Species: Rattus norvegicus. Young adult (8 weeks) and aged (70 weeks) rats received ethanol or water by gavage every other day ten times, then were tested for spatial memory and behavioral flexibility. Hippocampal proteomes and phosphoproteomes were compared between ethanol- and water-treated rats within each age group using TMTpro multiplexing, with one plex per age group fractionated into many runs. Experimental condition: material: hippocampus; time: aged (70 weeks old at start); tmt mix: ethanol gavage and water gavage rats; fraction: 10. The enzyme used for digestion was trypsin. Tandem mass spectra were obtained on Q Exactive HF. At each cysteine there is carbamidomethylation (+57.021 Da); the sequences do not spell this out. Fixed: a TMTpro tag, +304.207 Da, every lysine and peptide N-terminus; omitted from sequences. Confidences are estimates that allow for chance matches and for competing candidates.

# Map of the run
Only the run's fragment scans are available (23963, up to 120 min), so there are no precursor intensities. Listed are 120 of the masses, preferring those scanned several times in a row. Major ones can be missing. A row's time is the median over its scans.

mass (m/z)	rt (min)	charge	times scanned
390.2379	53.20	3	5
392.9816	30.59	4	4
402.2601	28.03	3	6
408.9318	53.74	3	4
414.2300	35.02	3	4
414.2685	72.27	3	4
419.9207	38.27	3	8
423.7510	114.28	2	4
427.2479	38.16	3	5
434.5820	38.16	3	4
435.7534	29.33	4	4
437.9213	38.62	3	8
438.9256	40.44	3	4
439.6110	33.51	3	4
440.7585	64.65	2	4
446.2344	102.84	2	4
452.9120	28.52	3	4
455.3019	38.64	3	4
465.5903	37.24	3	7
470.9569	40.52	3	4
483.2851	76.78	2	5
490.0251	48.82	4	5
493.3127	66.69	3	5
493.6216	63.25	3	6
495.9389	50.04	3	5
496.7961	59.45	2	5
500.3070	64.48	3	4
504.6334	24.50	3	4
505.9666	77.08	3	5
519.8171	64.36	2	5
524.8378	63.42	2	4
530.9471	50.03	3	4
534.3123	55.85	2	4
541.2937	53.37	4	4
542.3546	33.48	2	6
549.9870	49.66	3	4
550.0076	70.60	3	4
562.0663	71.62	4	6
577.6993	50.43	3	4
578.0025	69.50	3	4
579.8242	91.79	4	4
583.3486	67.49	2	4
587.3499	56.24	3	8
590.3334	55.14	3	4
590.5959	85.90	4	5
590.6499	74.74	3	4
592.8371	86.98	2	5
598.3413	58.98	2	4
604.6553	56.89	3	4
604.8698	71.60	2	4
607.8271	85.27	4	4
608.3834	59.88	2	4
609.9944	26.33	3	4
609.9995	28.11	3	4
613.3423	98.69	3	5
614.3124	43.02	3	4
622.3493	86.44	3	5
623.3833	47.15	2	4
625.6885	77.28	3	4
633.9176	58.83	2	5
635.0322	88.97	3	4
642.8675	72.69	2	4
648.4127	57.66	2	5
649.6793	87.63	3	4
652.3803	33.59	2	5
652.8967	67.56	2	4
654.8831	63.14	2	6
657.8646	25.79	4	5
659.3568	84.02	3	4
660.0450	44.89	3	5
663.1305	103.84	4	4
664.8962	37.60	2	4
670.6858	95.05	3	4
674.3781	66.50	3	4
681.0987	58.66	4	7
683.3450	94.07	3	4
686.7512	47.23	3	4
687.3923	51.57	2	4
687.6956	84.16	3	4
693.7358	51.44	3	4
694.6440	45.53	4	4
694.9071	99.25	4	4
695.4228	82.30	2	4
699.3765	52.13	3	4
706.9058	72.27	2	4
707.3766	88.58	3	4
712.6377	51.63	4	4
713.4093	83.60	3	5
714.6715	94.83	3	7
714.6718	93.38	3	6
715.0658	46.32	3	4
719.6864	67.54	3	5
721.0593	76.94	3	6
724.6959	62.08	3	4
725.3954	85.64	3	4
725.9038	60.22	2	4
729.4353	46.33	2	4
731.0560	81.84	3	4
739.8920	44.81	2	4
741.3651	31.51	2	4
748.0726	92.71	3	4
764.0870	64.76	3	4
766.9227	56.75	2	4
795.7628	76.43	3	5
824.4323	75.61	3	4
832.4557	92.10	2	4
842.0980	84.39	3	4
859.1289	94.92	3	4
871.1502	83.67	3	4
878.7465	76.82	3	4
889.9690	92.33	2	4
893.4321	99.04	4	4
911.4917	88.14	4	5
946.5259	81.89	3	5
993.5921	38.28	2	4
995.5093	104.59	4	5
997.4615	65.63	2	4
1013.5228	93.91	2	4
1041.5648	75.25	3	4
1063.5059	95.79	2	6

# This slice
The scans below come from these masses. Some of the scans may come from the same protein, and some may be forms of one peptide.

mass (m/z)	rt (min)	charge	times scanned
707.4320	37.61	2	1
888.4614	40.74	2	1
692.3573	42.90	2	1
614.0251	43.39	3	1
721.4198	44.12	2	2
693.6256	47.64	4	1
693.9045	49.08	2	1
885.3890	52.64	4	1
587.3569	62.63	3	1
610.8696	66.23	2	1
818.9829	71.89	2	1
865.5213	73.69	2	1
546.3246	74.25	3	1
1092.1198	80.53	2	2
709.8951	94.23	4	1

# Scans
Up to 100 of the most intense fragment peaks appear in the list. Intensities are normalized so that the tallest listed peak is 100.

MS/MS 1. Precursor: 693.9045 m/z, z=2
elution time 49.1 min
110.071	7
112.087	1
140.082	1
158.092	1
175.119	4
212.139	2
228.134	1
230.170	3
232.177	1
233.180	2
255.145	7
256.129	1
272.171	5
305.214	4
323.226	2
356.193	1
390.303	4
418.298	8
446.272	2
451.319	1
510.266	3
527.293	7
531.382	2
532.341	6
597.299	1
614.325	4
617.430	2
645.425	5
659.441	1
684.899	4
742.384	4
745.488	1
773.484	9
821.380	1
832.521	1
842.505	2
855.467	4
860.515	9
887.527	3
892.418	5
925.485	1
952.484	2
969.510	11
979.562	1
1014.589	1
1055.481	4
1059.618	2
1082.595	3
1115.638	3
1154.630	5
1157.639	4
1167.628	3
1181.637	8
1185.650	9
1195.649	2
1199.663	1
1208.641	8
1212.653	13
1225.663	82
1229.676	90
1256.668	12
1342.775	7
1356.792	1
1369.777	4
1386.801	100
Peptide call: LNLQSPGTPR - very strong
Peak assignments:
R-NH3 immonium: 112.09
y1-NH3: 158.09
y1: 175.12
y2-NH3: 255.15
internal-PGT: 256.13
y2: 272.17
tag ion: 305.21
y3-NH3: 356.19
a1: 390.30
b1: 418.30
y5-NH3: 510.27
y5: 527.29
b2: 532.34
y6-NH3: 597.30
y6: 614.33
a3: 617.43
b3: 645.43
precursor-H2O^2+: 684.90
y7: 742.38
a4: 745.49
b4: 773.48
a5: 832.52
b5-H2O: 842.51
y8: 855.47
b5: 860.52
y9-NH3: 952.48
y9: 969.51
b7: 1014.59
b8: 1115.64
precursor: 1386.80

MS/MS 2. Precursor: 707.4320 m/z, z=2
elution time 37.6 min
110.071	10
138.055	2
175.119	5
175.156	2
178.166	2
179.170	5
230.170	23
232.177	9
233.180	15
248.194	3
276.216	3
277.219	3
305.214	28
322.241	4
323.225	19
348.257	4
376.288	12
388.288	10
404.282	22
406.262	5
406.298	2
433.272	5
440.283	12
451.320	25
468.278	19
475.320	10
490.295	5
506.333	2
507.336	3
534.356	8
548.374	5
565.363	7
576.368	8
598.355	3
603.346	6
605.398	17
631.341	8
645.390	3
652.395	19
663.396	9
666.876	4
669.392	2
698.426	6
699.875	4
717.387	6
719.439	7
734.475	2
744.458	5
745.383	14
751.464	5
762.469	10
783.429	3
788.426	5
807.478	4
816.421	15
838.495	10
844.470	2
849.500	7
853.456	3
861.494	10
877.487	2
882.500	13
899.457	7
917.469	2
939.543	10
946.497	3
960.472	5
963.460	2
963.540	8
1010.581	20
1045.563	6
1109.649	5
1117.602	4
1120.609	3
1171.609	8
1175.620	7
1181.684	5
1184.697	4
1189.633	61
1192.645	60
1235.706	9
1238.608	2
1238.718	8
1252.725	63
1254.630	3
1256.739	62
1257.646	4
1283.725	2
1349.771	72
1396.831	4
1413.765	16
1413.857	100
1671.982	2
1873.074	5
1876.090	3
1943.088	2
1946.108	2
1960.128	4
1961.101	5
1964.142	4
Peptide call: VATSVSNK - very strong
Peak assignments:
tag ion: 305.21
a1: 376.29
b1: 404.28
y1: 451.32
b2: 475.32
a3: 548.37
y2: 565.36
b3: 576.37
b4-H2O: 645.39
y3: 652.40
b4: 663.40
precursor-H2O^2+: 698.43
a5: 734.48
b5-H2O: 744.46
y4: 751.46
b5: 762.47
y5: 838.50
b6: 849.50
y6: 939.54
b7: 963.54
y7: 1010.58
precursor: 1413.86

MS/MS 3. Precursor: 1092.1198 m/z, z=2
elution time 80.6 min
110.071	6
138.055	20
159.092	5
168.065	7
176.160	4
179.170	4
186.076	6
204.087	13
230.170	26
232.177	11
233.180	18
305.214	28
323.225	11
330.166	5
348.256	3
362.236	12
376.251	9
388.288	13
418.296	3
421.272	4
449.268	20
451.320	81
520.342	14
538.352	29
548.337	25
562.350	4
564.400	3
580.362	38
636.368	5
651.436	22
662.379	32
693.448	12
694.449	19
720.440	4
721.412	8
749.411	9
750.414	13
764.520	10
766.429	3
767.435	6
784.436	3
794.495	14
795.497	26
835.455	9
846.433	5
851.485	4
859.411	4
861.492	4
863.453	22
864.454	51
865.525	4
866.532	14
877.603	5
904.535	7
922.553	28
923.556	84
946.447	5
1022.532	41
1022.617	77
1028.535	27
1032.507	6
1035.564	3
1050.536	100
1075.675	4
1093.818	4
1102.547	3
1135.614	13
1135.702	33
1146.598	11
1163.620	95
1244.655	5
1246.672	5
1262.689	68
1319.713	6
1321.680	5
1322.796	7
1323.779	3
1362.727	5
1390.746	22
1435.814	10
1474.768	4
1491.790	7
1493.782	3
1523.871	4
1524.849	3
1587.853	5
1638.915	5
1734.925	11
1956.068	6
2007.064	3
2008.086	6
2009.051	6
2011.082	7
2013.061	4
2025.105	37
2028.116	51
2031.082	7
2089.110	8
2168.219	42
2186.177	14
Peptide call: GSVNSNWIVGATLEK - very strong
Peak assignments:
W immonium: 159.09
tag ion: 305.21
b1: 362.24
a2: 421.27
b2: 449.27
y1: 451.32
a3: 520.34
b3: 548.34
y2-H2O: 562.35
y2: 580.36
b4: 662.38
y3: 693.45
a5: 721.41
b5: 749.41
y4: 794.50
a6: 835.46
b6-NH3: 846.43
b6: 863.45
y5: 865.53
y6-H2O: 904.54
y6: 922.55
b7-NH3: 1032.51
b9-NH3: 1244.66

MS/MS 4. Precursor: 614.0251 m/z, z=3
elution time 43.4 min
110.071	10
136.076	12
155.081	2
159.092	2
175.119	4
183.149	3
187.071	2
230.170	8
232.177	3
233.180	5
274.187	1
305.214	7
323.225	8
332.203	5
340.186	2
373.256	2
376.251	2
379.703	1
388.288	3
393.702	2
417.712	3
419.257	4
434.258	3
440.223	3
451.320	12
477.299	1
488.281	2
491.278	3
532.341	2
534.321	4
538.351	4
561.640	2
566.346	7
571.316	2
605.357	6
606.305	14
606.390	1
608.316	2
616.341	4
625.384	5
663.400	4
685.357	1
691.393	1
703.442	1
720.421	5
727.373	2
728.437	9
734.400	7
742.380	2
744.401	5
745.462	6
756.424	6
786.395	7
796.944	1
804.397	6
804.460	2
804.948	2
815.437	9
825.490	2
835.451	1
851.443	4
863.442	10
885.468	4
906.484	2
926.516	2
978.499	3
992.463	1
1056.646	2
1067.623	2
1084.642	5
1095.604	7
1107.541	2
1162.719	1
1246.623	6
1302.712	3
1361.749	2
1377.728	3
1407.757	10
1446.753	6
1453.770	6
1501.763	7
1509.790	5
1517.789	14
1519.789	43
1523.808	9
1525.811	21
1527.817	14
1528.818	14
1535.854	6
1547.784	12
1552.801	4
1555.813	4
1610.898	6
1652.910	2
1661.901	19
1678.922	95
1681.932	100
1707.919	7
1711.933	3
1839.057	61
Peptide call: NIGRPIEMSSK - strong
Peak assignments:
tag ion: 305.21
b1: 419.26
y1: 451.32
b2: 532.34
y2: 538.35
y3: 625.38
b4-NH3: 728.44
b4: 745.46
y4: 756.42
b5-NH3: 825.49
y5: 885.47
a7: 1056.65
b7-NH3: 1067.62
b7: 1084.64
y7: 1095.60
b9: 1302.71
Likely interfering peptide: ADDPTMGEGPDK/3 at m/z 614.31, with b2 491.28, y2 566.35, b3 606.31, y3 663.40, y4 720.42, y6 906.48, b7 992.46

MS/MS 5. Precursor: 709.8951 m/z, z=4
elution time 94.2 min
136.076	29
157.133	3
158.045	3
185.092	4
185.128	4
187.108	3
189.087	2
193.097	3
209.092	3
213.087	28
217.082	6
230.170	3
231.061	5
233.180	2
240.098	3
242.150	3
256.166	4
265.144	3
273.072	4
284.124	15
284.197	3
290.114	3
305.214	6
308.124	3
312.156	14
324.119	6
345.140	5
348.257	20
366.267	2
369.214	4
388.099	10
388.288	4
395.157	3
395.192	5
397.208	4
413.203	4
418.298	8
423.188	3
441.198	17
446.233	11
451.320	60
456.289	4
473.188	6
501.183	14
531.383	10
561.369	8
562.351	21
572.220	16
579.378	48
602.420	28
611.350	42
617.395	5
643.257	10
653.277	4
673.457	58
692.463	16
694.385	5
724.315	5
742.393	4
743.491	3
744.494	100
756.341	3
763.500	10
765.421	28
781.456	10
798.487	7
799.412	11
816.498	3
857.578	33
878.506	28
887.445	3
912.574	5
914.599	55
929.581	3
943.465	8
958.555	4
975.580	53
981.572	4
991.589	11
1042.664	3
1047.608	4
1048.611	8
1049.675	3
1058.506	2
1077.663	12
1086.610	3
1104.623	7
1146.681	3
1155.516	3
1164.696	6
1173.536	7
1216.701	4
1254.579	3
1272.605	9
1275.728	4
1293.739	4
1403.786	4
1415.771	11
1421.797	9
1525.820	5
Peptide call: LLAAALGYSEQPDVEPDALQK - very strong
Peak assignments:
Y immonium: 136.08
internal-LA-CO: 157.13
internal-PD-CO: 185.09
internal-LA: 185.13
internal-SE-CO: 189.09
internal-PD: 213.09
internal-SE: 217.08
internal-LQ: 242.15
internal-LAA: 256.17
internal-PDA: 284.12
internal-GYS-H2O: 290.11
tag ion: 305.21
internal-GYS: 308.12
internal-PDV: 312.16
internal-SEQ: 345.14
internal-PDAL: 397.21
b1: 418.30
internal-PDVE: 441.20
y1: 451.32
b2: 531.38
y2-H2O: 561.37
y2-NH3: 562.35
y2: 579.38
b3: 602.42
internal-PDVEPD: 653.28
b4: 673.46
y3: 692.46
b5: 744.49
y4: 763.50
b6: 857.58
b7: 914.60
y6-NH3: 958.56
y6: 975.58
a8: 1049.68
b8: 1077.66
y7-H2O: 1086.61
y7: 1104.62
b9-H2O: 1146.68
b9: 1164.70
b10-H2O: 1275.73
b10: 1293.74
b11-H2O: 1403.79
y10: 1415.77
b11: 1421.80
y11-H2O: 1525.82
Likely interfering peptide: FGANAILGVSLAVCK/3 at m/z 710.09, with y2 611.35, b4 694.39, b5 765.42, y4 781.46, b6 878.51, y6 981.57, b7 991.59, b8 1048.61

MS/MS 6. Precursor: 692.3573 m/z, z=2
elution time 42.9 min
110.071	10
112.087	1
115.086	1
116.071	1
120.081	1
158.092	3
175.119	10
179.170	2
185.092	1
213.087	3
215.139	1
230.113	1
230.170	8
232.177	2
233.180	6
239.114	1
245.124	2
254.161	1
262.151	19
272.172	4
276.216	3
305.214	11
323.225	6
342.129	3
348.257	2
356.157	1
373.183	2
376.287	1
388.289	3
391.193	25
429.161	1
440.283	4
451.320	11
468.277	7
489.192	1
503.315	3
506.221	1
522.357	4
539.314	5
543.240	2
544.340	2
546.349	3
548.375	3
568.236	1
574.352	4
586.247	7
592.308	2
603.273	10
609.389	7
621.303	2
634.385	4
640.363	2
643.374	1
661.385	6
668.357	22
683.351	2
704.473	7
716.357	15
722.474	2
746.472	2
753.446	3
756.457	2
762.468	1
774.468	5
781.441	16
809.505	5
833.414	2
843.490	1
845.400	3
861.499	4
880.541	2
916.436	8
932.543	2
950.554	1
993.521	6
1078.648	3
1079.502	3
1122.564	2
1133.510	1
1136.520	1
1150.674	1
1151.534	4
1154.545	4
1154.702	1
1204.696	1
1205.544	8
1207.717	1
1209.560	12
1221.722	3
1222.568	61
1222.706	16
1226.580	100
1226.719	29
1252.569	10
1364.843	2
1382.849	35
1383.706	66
Peptide call: YAEIPDESR - very strong
Peak assignments:
R-NH3 immonium: 112.09
y1-NH3: 158.09
y1: 175.12
y2-NH3: 245.12
y2: 262.15
tag ion: 305.21
internal-PDE: 342.13
y3-H2O: 373.18
y3: 391.19
internal-PDES: 429.16
a1: 440.28
b1: 468.28
y4-NH3: 489.19
y4: 506.22
b2: 539.31
y5-NH3: 586.25
y5: 603.27
a3: 640.36
b3: 668.36
precursor-H2O^2+: 683.35
y6: 716.36
a4: 753.45
b4: 781.44
y7: 845.40
y8: 916.44
b6: 993.52
b7: 1122.56
precursor: 1383.71

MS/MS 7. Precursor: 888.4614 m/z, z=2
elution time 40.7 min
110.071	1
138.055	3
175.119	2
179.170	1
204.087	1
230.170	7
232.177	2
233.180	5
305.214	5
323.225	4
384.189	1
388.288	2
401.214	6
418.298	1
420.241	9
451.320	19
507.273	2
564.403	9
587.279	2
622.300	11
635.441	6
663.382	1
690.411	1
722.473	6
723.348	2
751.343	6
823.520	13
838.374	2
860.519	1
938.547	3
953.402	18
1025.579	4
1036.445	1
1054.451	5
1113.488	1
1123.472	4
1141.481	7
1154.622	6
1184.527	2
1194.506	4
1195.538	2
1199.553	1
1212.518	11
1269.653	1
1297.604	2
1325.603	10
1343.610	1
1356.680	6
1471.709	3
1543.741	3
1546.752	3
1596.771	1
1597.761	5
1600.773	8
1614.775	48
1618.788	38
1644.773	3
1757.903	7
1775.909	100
Peptide call: DSDESDTSALK - very strong
Peak assignments:
tag ion: 305.21
b1: 420.24
y1: 451.32
b2: 507.27
y2: 564.40
b3: 622.30
y3: 635.44
y4: 722.47
a4: 723.35
b4: 751.34
y5: 823.52
b5: 838.37
y6: 938.55
b6: 953.40
y7: 1025.58
b7-H2O: 1036.45
b7: 1054.45
a8: 1113.49
b8-H2O: 1123.47
b8: 1141.48
y8: 1154.62
a9: 1184.53
b9-H2O: 1194.51
b9: 1212.52
y9: 1269.65
a10: 1297.60
b10: 1325.60
y10: 1356.68
precursor: 1775.91

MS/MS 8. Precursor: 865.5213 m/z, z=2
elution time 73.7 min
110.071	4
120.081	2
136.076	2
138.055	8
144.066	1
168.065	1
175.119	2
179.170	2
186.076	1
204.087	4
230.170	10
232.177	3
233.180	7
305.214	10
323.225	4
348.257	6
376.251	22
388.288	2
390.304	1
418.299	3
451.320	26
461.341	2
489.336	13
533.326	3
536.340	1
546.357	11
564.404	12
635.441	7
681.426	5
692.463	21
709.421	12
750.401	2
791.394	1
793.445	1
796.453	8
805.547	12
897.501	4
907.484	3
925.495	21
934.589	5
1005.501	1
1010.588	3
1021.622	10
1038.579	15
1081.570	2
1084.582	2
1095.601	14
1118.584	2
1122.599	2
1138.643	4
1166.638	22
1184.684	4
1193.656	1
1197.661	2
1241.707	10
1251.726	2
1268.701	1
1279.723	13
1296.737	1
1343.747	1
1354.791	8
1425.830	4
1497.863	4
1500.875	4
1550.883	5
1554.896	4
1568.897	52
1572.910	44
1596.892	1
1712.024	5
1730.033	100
Peptide call: ALGYSELGAIK - very strong
Peak assignments:
Y immonium: 136.08
tag ion: 305.21
a1: 348.26
b1: 376.25
y1: 451.32
a2: 461.34
b2: 489.34
b3: 546.36
y2: 564.40
y3: 635.44
a4: 681.43
y4: 692.46
b4: 709.42
b5: 796.45
y5: 805.55
a6: 897.50
b6-H2O: 907.48
b6: 925.50
y6: 934.59
a7: 1010.59
y7: 1021.62
b7: 1038.58
b8: 1095.60
a9: 1138.64
b9: 1166.64
y8: 1184.68
y9: 1241.71
a10: 1251.73
b10: 1279.72
y10: 1354.79
precursor: 1730.03

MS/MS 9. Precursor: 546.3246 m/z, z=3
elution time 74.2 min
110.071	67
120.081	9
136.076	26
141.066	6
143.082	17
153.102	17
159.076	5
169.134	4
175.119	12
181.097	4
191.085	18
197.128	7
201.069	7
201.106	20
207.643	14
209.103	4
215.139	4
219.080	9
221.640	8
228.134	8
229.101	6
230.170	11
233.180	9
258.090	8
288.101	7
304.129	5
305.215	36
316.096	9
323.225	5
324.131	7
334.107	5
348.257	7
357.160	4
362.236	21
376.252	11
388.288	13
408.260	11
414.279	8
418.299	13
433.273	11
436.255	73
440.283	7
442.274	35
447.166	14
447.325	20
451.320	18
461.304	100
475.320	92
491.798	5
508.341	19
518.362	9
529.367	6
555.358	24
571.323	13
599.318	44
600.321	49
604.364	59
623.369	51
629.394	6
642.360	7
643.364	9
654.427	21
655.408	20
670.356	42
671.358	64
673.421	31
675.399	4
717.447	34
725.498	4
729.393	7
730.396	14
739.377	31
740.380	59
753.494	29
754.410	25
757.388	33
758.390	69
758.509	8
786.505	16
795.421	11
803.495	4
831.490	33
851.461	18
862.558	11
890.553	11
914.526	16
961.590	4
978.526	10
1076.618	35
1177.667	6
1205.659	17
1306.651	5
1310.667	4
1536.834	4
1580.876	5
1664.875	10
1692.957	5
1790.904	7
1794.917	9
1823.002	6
Peptide call: GIPTLPMN(+0.98)GK - very strong
Peak assignments:
tag ion: 305.22
b1: 362.24
a2: 447.33
y1: 451.32
b2: 475.32
y2: 508.34
y3: 623.37
b4-H2O: 655.41
b4: 673.42
y4: 754.41
a5: 758.51
b5: 786.51
y5: 851.46

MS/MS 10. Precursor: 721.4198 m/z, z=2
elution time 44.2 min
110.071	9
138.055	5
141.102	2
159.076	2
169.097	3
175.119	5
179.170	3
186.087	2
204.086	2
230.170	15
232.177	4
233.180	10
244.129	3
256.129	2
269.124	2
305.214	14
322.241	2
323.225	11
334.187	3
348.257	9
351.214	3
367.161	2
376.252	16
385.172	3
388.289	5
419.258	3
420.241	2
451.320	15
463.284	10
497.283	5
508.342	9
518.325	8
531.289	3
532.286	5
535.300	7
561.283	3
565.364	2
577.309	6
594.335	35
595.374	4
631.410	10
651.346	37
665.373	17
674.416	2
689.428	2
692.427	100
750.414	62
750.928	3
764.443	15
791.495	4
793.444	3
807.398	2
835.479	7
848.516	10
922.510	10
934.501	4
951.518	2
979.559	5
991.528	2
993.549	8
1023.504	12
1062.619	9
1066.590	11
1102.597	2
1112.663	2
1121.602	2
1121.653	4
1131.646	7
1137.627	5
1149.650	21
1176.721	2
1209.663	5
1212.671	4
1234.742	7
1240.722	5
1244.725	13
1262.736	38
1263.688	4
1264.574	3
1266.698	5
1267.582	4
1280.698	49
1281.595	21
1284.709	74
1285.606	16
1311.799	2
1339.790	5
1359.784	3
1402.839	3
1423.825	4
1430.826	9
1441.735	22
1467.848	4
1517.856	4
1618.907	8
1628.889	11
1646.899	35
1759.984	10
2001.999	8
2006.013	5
Peptide call: ASMGVPSGK - very strong
Peak assignments:
tag ion: 305.21
a1: 348.26
b1: 376.25
y1: 451.32
b2: 463.28
y2: 508.34
y3: 595.37
b4: 651.35
y4-H2O: 674.42
y4: 692.43
b5: 750.41
y5: 791.50
y6: 848.52
b7: 934.50
y7: 979.56
b8: 991.53
y8: 1066.59

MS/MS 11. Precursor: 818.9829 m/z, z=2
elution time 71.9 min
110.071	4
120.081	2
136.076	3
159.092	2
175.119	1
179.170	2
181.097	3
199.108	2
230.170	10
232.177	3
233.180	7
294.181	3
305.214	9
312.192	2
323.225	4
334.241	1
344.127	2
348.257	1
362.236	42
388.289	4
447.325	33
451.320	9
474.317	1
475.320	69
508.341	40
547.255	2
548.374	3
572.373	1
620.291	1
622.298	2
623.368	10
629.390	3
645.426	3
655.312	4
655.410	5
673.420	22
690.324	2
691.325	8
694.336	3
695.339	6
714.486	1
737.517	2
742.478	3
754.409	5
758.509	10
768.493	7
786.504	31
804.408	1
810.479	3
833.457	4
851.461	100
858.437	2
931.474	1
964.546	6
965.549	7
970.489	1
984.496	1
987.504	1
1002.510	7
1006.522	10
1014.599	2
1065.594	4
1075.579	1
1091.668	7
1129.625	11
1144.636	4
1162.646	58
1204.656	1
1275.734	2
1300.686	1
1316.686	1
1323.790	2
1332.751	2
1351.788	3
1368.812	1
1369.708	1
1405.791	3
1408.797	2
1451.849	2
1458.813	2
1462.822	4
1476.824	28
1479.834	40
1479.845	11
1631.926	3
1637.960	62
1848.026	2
The same neutral mass as scan 9, at another charge, but 2 min earlier. The peaks in common include that scan's b2, b4, b5, y1, y2, y3, y4 and y5.
Peptide call: GIPTLPMN(+0.98)GK - very strong
Peak assignments:
internal-PT-H2O: 181.10
internal-PT: 199.11
internal-IPT-H2O: 294.18
tag ion: 305.21
internal-IPT: 312.19
a1: 334.24
internal-PMN(+0.98): 344.13
b1: 362.24
a2: 447.33
y1: 451.32
b2: 475.32
y2: 508.34
b3: 572.37
y3: 623.37
a4: 645.43
internal-PTLPMN(+0.98): 655.31
b4-H2O: 655.41
b4: 673.42
y4: 754.41
a5: 758.51
b5-H2O: 768.49
b5: 786.50
y5: 851.46
y6: 964.55
y6 M+1: 965.55
b7: 1014.60
y7: 1065.59
b8: 1129.63
y8-H2O: 1144.64
y8: 1162.65
y9: 1275.73

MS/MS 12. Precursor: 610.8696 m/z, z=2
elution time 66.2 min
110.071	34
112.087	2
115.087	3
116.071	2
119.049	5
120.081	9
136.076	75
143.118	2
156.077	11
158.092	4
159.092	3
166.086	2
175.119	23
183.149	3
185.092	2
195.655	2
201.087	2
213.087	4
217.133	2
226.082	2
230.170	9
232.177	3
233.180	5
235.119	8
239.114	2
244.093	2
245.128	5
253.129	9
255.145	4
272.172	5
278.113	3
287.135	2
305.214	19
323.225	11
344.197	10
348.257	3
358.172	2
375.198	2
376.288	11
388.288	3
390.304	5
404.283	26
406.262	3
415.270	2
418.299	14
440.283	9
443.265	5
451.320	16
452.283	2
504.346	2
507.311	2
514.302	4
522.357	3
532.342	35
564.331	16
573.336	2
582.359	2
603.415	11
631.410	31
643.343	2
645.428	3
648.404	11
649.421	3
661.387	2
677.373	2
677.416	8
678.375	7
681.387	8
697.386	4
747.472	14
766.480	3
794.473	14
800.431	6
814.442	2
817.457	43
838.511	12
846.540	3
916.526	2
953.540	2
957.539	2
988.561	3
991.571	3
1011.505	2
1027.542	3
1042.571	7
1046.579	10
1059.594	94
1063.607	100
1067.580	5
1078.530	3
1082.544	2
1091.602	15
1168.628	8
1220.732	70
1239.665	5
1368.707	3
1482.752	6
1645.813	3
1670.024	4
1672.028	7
Peptide call: VPFVVAER - strong
Peak assignments:
R-NH3 immonium: 112.09
F immonium: 120.08
y1-NH3: 158.09
y1: 175.12
y2-NH3: 287.14
tag ion: 305.21
y3-NH3: 358.17
y3: 375.20
a1: 376.29
b1: 404.28
y5: 573.34
b3: 648.40
b4: 747.47
y7-NH3: 800.43
y7: 817.46
b5: 846.54
precursor: 1220.73

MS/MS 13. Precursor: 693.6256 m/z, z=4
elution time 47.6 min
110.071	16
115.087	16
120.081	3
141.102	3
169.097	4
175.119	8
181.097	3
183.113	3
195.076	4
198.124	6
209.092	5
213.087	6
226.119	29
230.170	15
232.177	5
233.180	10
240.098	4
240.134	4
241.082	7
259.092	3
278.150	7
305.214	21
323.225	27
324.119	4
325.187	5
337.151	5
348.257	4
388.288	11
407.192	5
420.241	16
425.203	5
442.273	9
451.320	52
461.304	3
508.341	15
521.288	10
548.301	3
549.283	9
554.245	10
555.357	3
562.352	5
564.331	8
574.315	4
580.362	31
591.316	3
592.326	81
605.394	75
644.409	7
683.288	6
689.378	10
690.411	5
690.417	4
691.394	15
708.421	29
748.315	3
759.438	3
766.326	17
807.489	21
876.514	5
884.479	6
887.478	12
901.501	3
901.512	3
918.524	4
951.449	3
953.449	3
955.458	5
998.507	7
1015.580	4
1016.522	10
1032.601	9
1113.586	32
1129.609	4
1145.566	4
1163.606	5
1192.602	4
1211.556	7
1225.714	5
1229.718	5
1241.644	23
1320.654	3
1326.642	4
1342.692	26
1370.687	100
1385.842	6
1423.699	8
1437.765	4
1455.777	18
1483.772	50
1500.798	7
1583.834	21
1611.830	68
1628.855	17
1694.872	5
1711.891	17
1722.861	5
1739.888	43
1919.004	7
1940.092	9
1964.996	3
Peptide call: DEPVRPDQELQQPQVQEK - very strong
Peak assignments:
internal-QP-CO: 198.12
internal-PD: 213.09
internal-QP: 226.12
tag ion: 305.21
internal-PQV: 325.19
b1: 420.24
y1: 451.32
a2: 521.29
b2: 549.28
y2-H2O: 562.35
y2: 580.36
y3-H2O: 690.41
y3-NH3: 691.39
y3: 708.42
y4: 807.49
b5-NH3: 884.48
b5: 901.50
y5-NH3: 918.52
y6-NH3: 1015.58
y6: 1032.60
b7: 1113.59
b8: 1241.64
a9: 1342.69
b9: 1370.69
a10: 1455.78
b10: 1483.77
a11: 1583.83
b11: 1611.83
a12: 1711.89
b12-NH3: 1722.86
b12: 1739.89
b14: 1965.00

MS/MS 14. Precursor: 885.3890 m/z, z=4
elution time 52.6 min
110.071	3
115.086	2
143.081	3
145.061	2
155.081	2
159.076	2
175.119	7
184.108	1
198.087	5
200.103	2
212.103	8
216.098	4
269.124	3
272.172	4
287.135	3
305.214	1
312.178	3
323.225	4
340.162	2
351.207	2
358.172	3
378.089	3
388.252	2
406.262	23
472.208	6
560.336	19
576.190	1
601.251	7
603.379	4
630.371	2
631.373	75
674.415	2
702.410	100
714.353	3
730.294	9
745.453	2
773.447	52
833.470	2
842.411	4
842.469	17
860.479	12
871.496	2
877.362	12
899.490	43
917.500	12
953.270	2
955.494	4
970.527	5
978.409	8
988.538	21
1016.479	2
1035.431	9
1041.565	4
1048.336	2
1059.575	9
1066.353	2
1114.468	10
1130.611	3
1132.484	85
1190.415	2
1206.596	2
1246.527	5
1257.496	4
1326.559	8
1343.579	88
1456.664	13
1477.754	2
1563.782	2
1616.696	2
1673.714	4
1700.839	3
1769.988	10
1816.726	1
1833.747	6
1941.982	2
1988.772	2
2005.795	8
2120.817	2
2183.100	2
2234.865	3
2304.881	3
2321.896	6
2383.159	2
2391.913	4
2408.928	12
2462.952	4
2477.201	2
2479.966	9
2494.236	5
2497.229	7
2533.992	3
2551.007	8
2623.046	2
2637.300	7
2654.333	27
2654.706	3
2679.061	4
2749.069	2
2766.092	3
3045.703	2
Peptide call: TPGAAASGAAASSNDGN(+0.98)CGCLPNPGTFEECHR - strong
Peak assignments:
H immonium: 110.07
internal-AA-CO: 115.09
internal-AA: 143.08
internal-SG: 145.06
internal-PG: 155.08
internal-AS: 159.08
y1: 175.12
internal-PN-CO: 184.11
internal-ASG-H2O: 198.09
internal-GAA: 200.10
internal-PN: 212.10
internal-ASG: 216.10
internal-NPG: 269.12
internal-AASG: 287.14
tag ion: 305.21
y2: 312.18
internal-CGC: 378.09
b1: 406.26
y3: 472.21
b3: 560.34
y4: 601.25
a4: 603.38
b4: 631.37
a5: 674.42
b5: 702.41
y5: 730.29
a6: 745.45
b6: 773.45
b7-H2O: 842.47
b7: 860.48
y6: 877.36
b8-H2O: 899.49
b8: 917.50
b9-H2O: 970.53
y7: 978.41
b9: 988.54
y8: 1035.43
b10-H2O: 1041.57
b10: 1059.58
y9-H2O: 1114.47
b11: 1130.61
y9: 1132.48
y10: 1246.53
y11-NH3: 1326.56
y11: 1343.58
y12: 1456.66
y13: 1616.70
y14: 1673.71
y15-NH3: 1816.73
y15: 1833.75
y17-NH3: 1988.77
y17: 2005.80
y18: 2120.82
y19: 2234.87
y20-NH3: 2304.88
y20: 2321.90
y21-NH3: 2391.91
y21: 2408.93
y22-NH3: 2462.95
y22: 2479.97
y23-NH3: 2533.99
y23: 2551.01
y25: 2679.06
y26-NH3: 2749.07
y26: 2766.09

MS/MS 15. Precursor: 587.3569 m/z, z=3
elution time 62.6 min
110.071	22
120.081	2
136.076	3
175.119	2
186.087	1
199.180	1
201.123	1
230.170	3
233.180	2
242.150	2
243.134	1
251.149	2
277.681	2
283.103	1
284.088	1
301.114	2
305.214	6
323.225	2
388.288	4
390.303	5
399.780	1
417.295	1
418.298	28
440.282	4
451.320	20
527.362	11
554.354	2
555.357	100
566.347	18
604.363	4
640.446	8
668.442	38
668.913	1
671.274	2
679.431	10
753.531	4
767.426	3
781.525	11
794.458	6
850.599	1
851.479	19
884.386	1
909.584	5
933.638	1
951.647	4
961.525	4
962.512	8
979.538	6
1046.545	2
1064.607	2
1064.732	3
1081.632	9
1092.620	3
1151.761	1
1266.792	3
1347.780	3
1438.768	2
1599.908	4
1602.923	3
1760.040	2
Peptide call: IHLLQGDLDK - very strong
Peak assignments:
H immonium: 110.07
internal-QG: 186.09
internal-LQ: 242.15
internal-HL: 251.15
internal-QGD: 301.11
tag ion: 305.21
a1: 390.30
b1: 418.30
y1: 451.32
a2: 527.36
b2: 555.36
y2: 566.35
a3: 640.45
b3: 668.44
y3: 679.43
a4: 753.53
b4: 781.53
y4: 794.46
y5: 851.48
b5: 909.58
y6-H2O: 961.53
y6-NH3: 962.51
y6: 979.54
b7-NH3: 1064.61
b7: 1081.63
y7: 1092.62

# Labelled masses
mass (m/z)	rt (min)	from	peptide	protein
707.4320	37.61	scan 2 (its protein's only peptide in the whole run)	VATSVSNK	Slc32a1 (rests on one peptide)
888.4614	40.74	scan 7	DSDESDTSALK	Dock11
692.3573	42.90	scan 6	YAEIPDESR	Dock11
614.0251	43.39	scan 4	NIGRPIEMSSK	Ankrd13d
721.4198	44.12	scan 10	ASMGVPSGK	Tp53bp1
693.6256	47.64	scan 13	DEPVRPDQELQQPQVQEK	Tp53bp1
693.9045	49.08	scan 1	LNLQSPGTPR	Dis3l2
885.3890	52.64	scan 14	TPGAAASGAAASSNDGN(+0.98)CGCLPNPGTFEECHR	Tomm40
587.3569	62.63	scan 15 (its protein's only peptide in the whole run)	IHLLQGDLDK	Bbs4 (rests on one peptide)
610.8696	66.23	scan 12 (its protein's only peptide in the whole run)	VPFVVAER	Stat6 (rests on one peptide)
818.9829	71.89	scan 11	GIPTLPMN(+0.98)GK	Scn2a
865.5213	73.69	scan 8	ALGYSELGAIK	Scn2a (or a close relative)
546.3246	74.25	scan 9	GIPTLPMN(+0.98)GK	Scn2a
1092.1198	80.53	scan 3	GSVNSNWIVGATLEK	Tomm40
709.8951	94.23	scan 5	LLAAALGYSEQPDVEPDALQK	Dis3l2

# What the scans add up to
- Scans 1 and 5: 2 peptides of DIS3-like exonuclease 2 (Dis3l2, A0A0G2K6W6). These scans cover residues 8-17 and 726-746 of its 890 residues.
- Scans 3 and 14: 2 peptides of Mitochondrial import receptor subunit TOM40 homolog (Tomm40, Q75Q40). These scans cover residues 57-88 and 316-330 of its 361 residues.
- Scans 6 and 7: 2 peptides of Dedicator of cytokinesis 11 (Dock11, A0A0G2JV16). These scans cover residues 672-682 and 1013-1021 of its 2086 residues.
- Scans 8, 9 and 11: 2 peptides of Sodium channel protein type 2 subunit alpha (Scn2a, P04775). These scans cover residues 634-643 and 1293-1303 of its 2005 residues. 1 of the peptides could also come from a close relative.
- Scans 10 and 13: 2 peptides of TP53-binding protein 1 (Tp53bp1, F1M842). These scans cover residues 841-858 and 1659-1667 of its 1972 residues.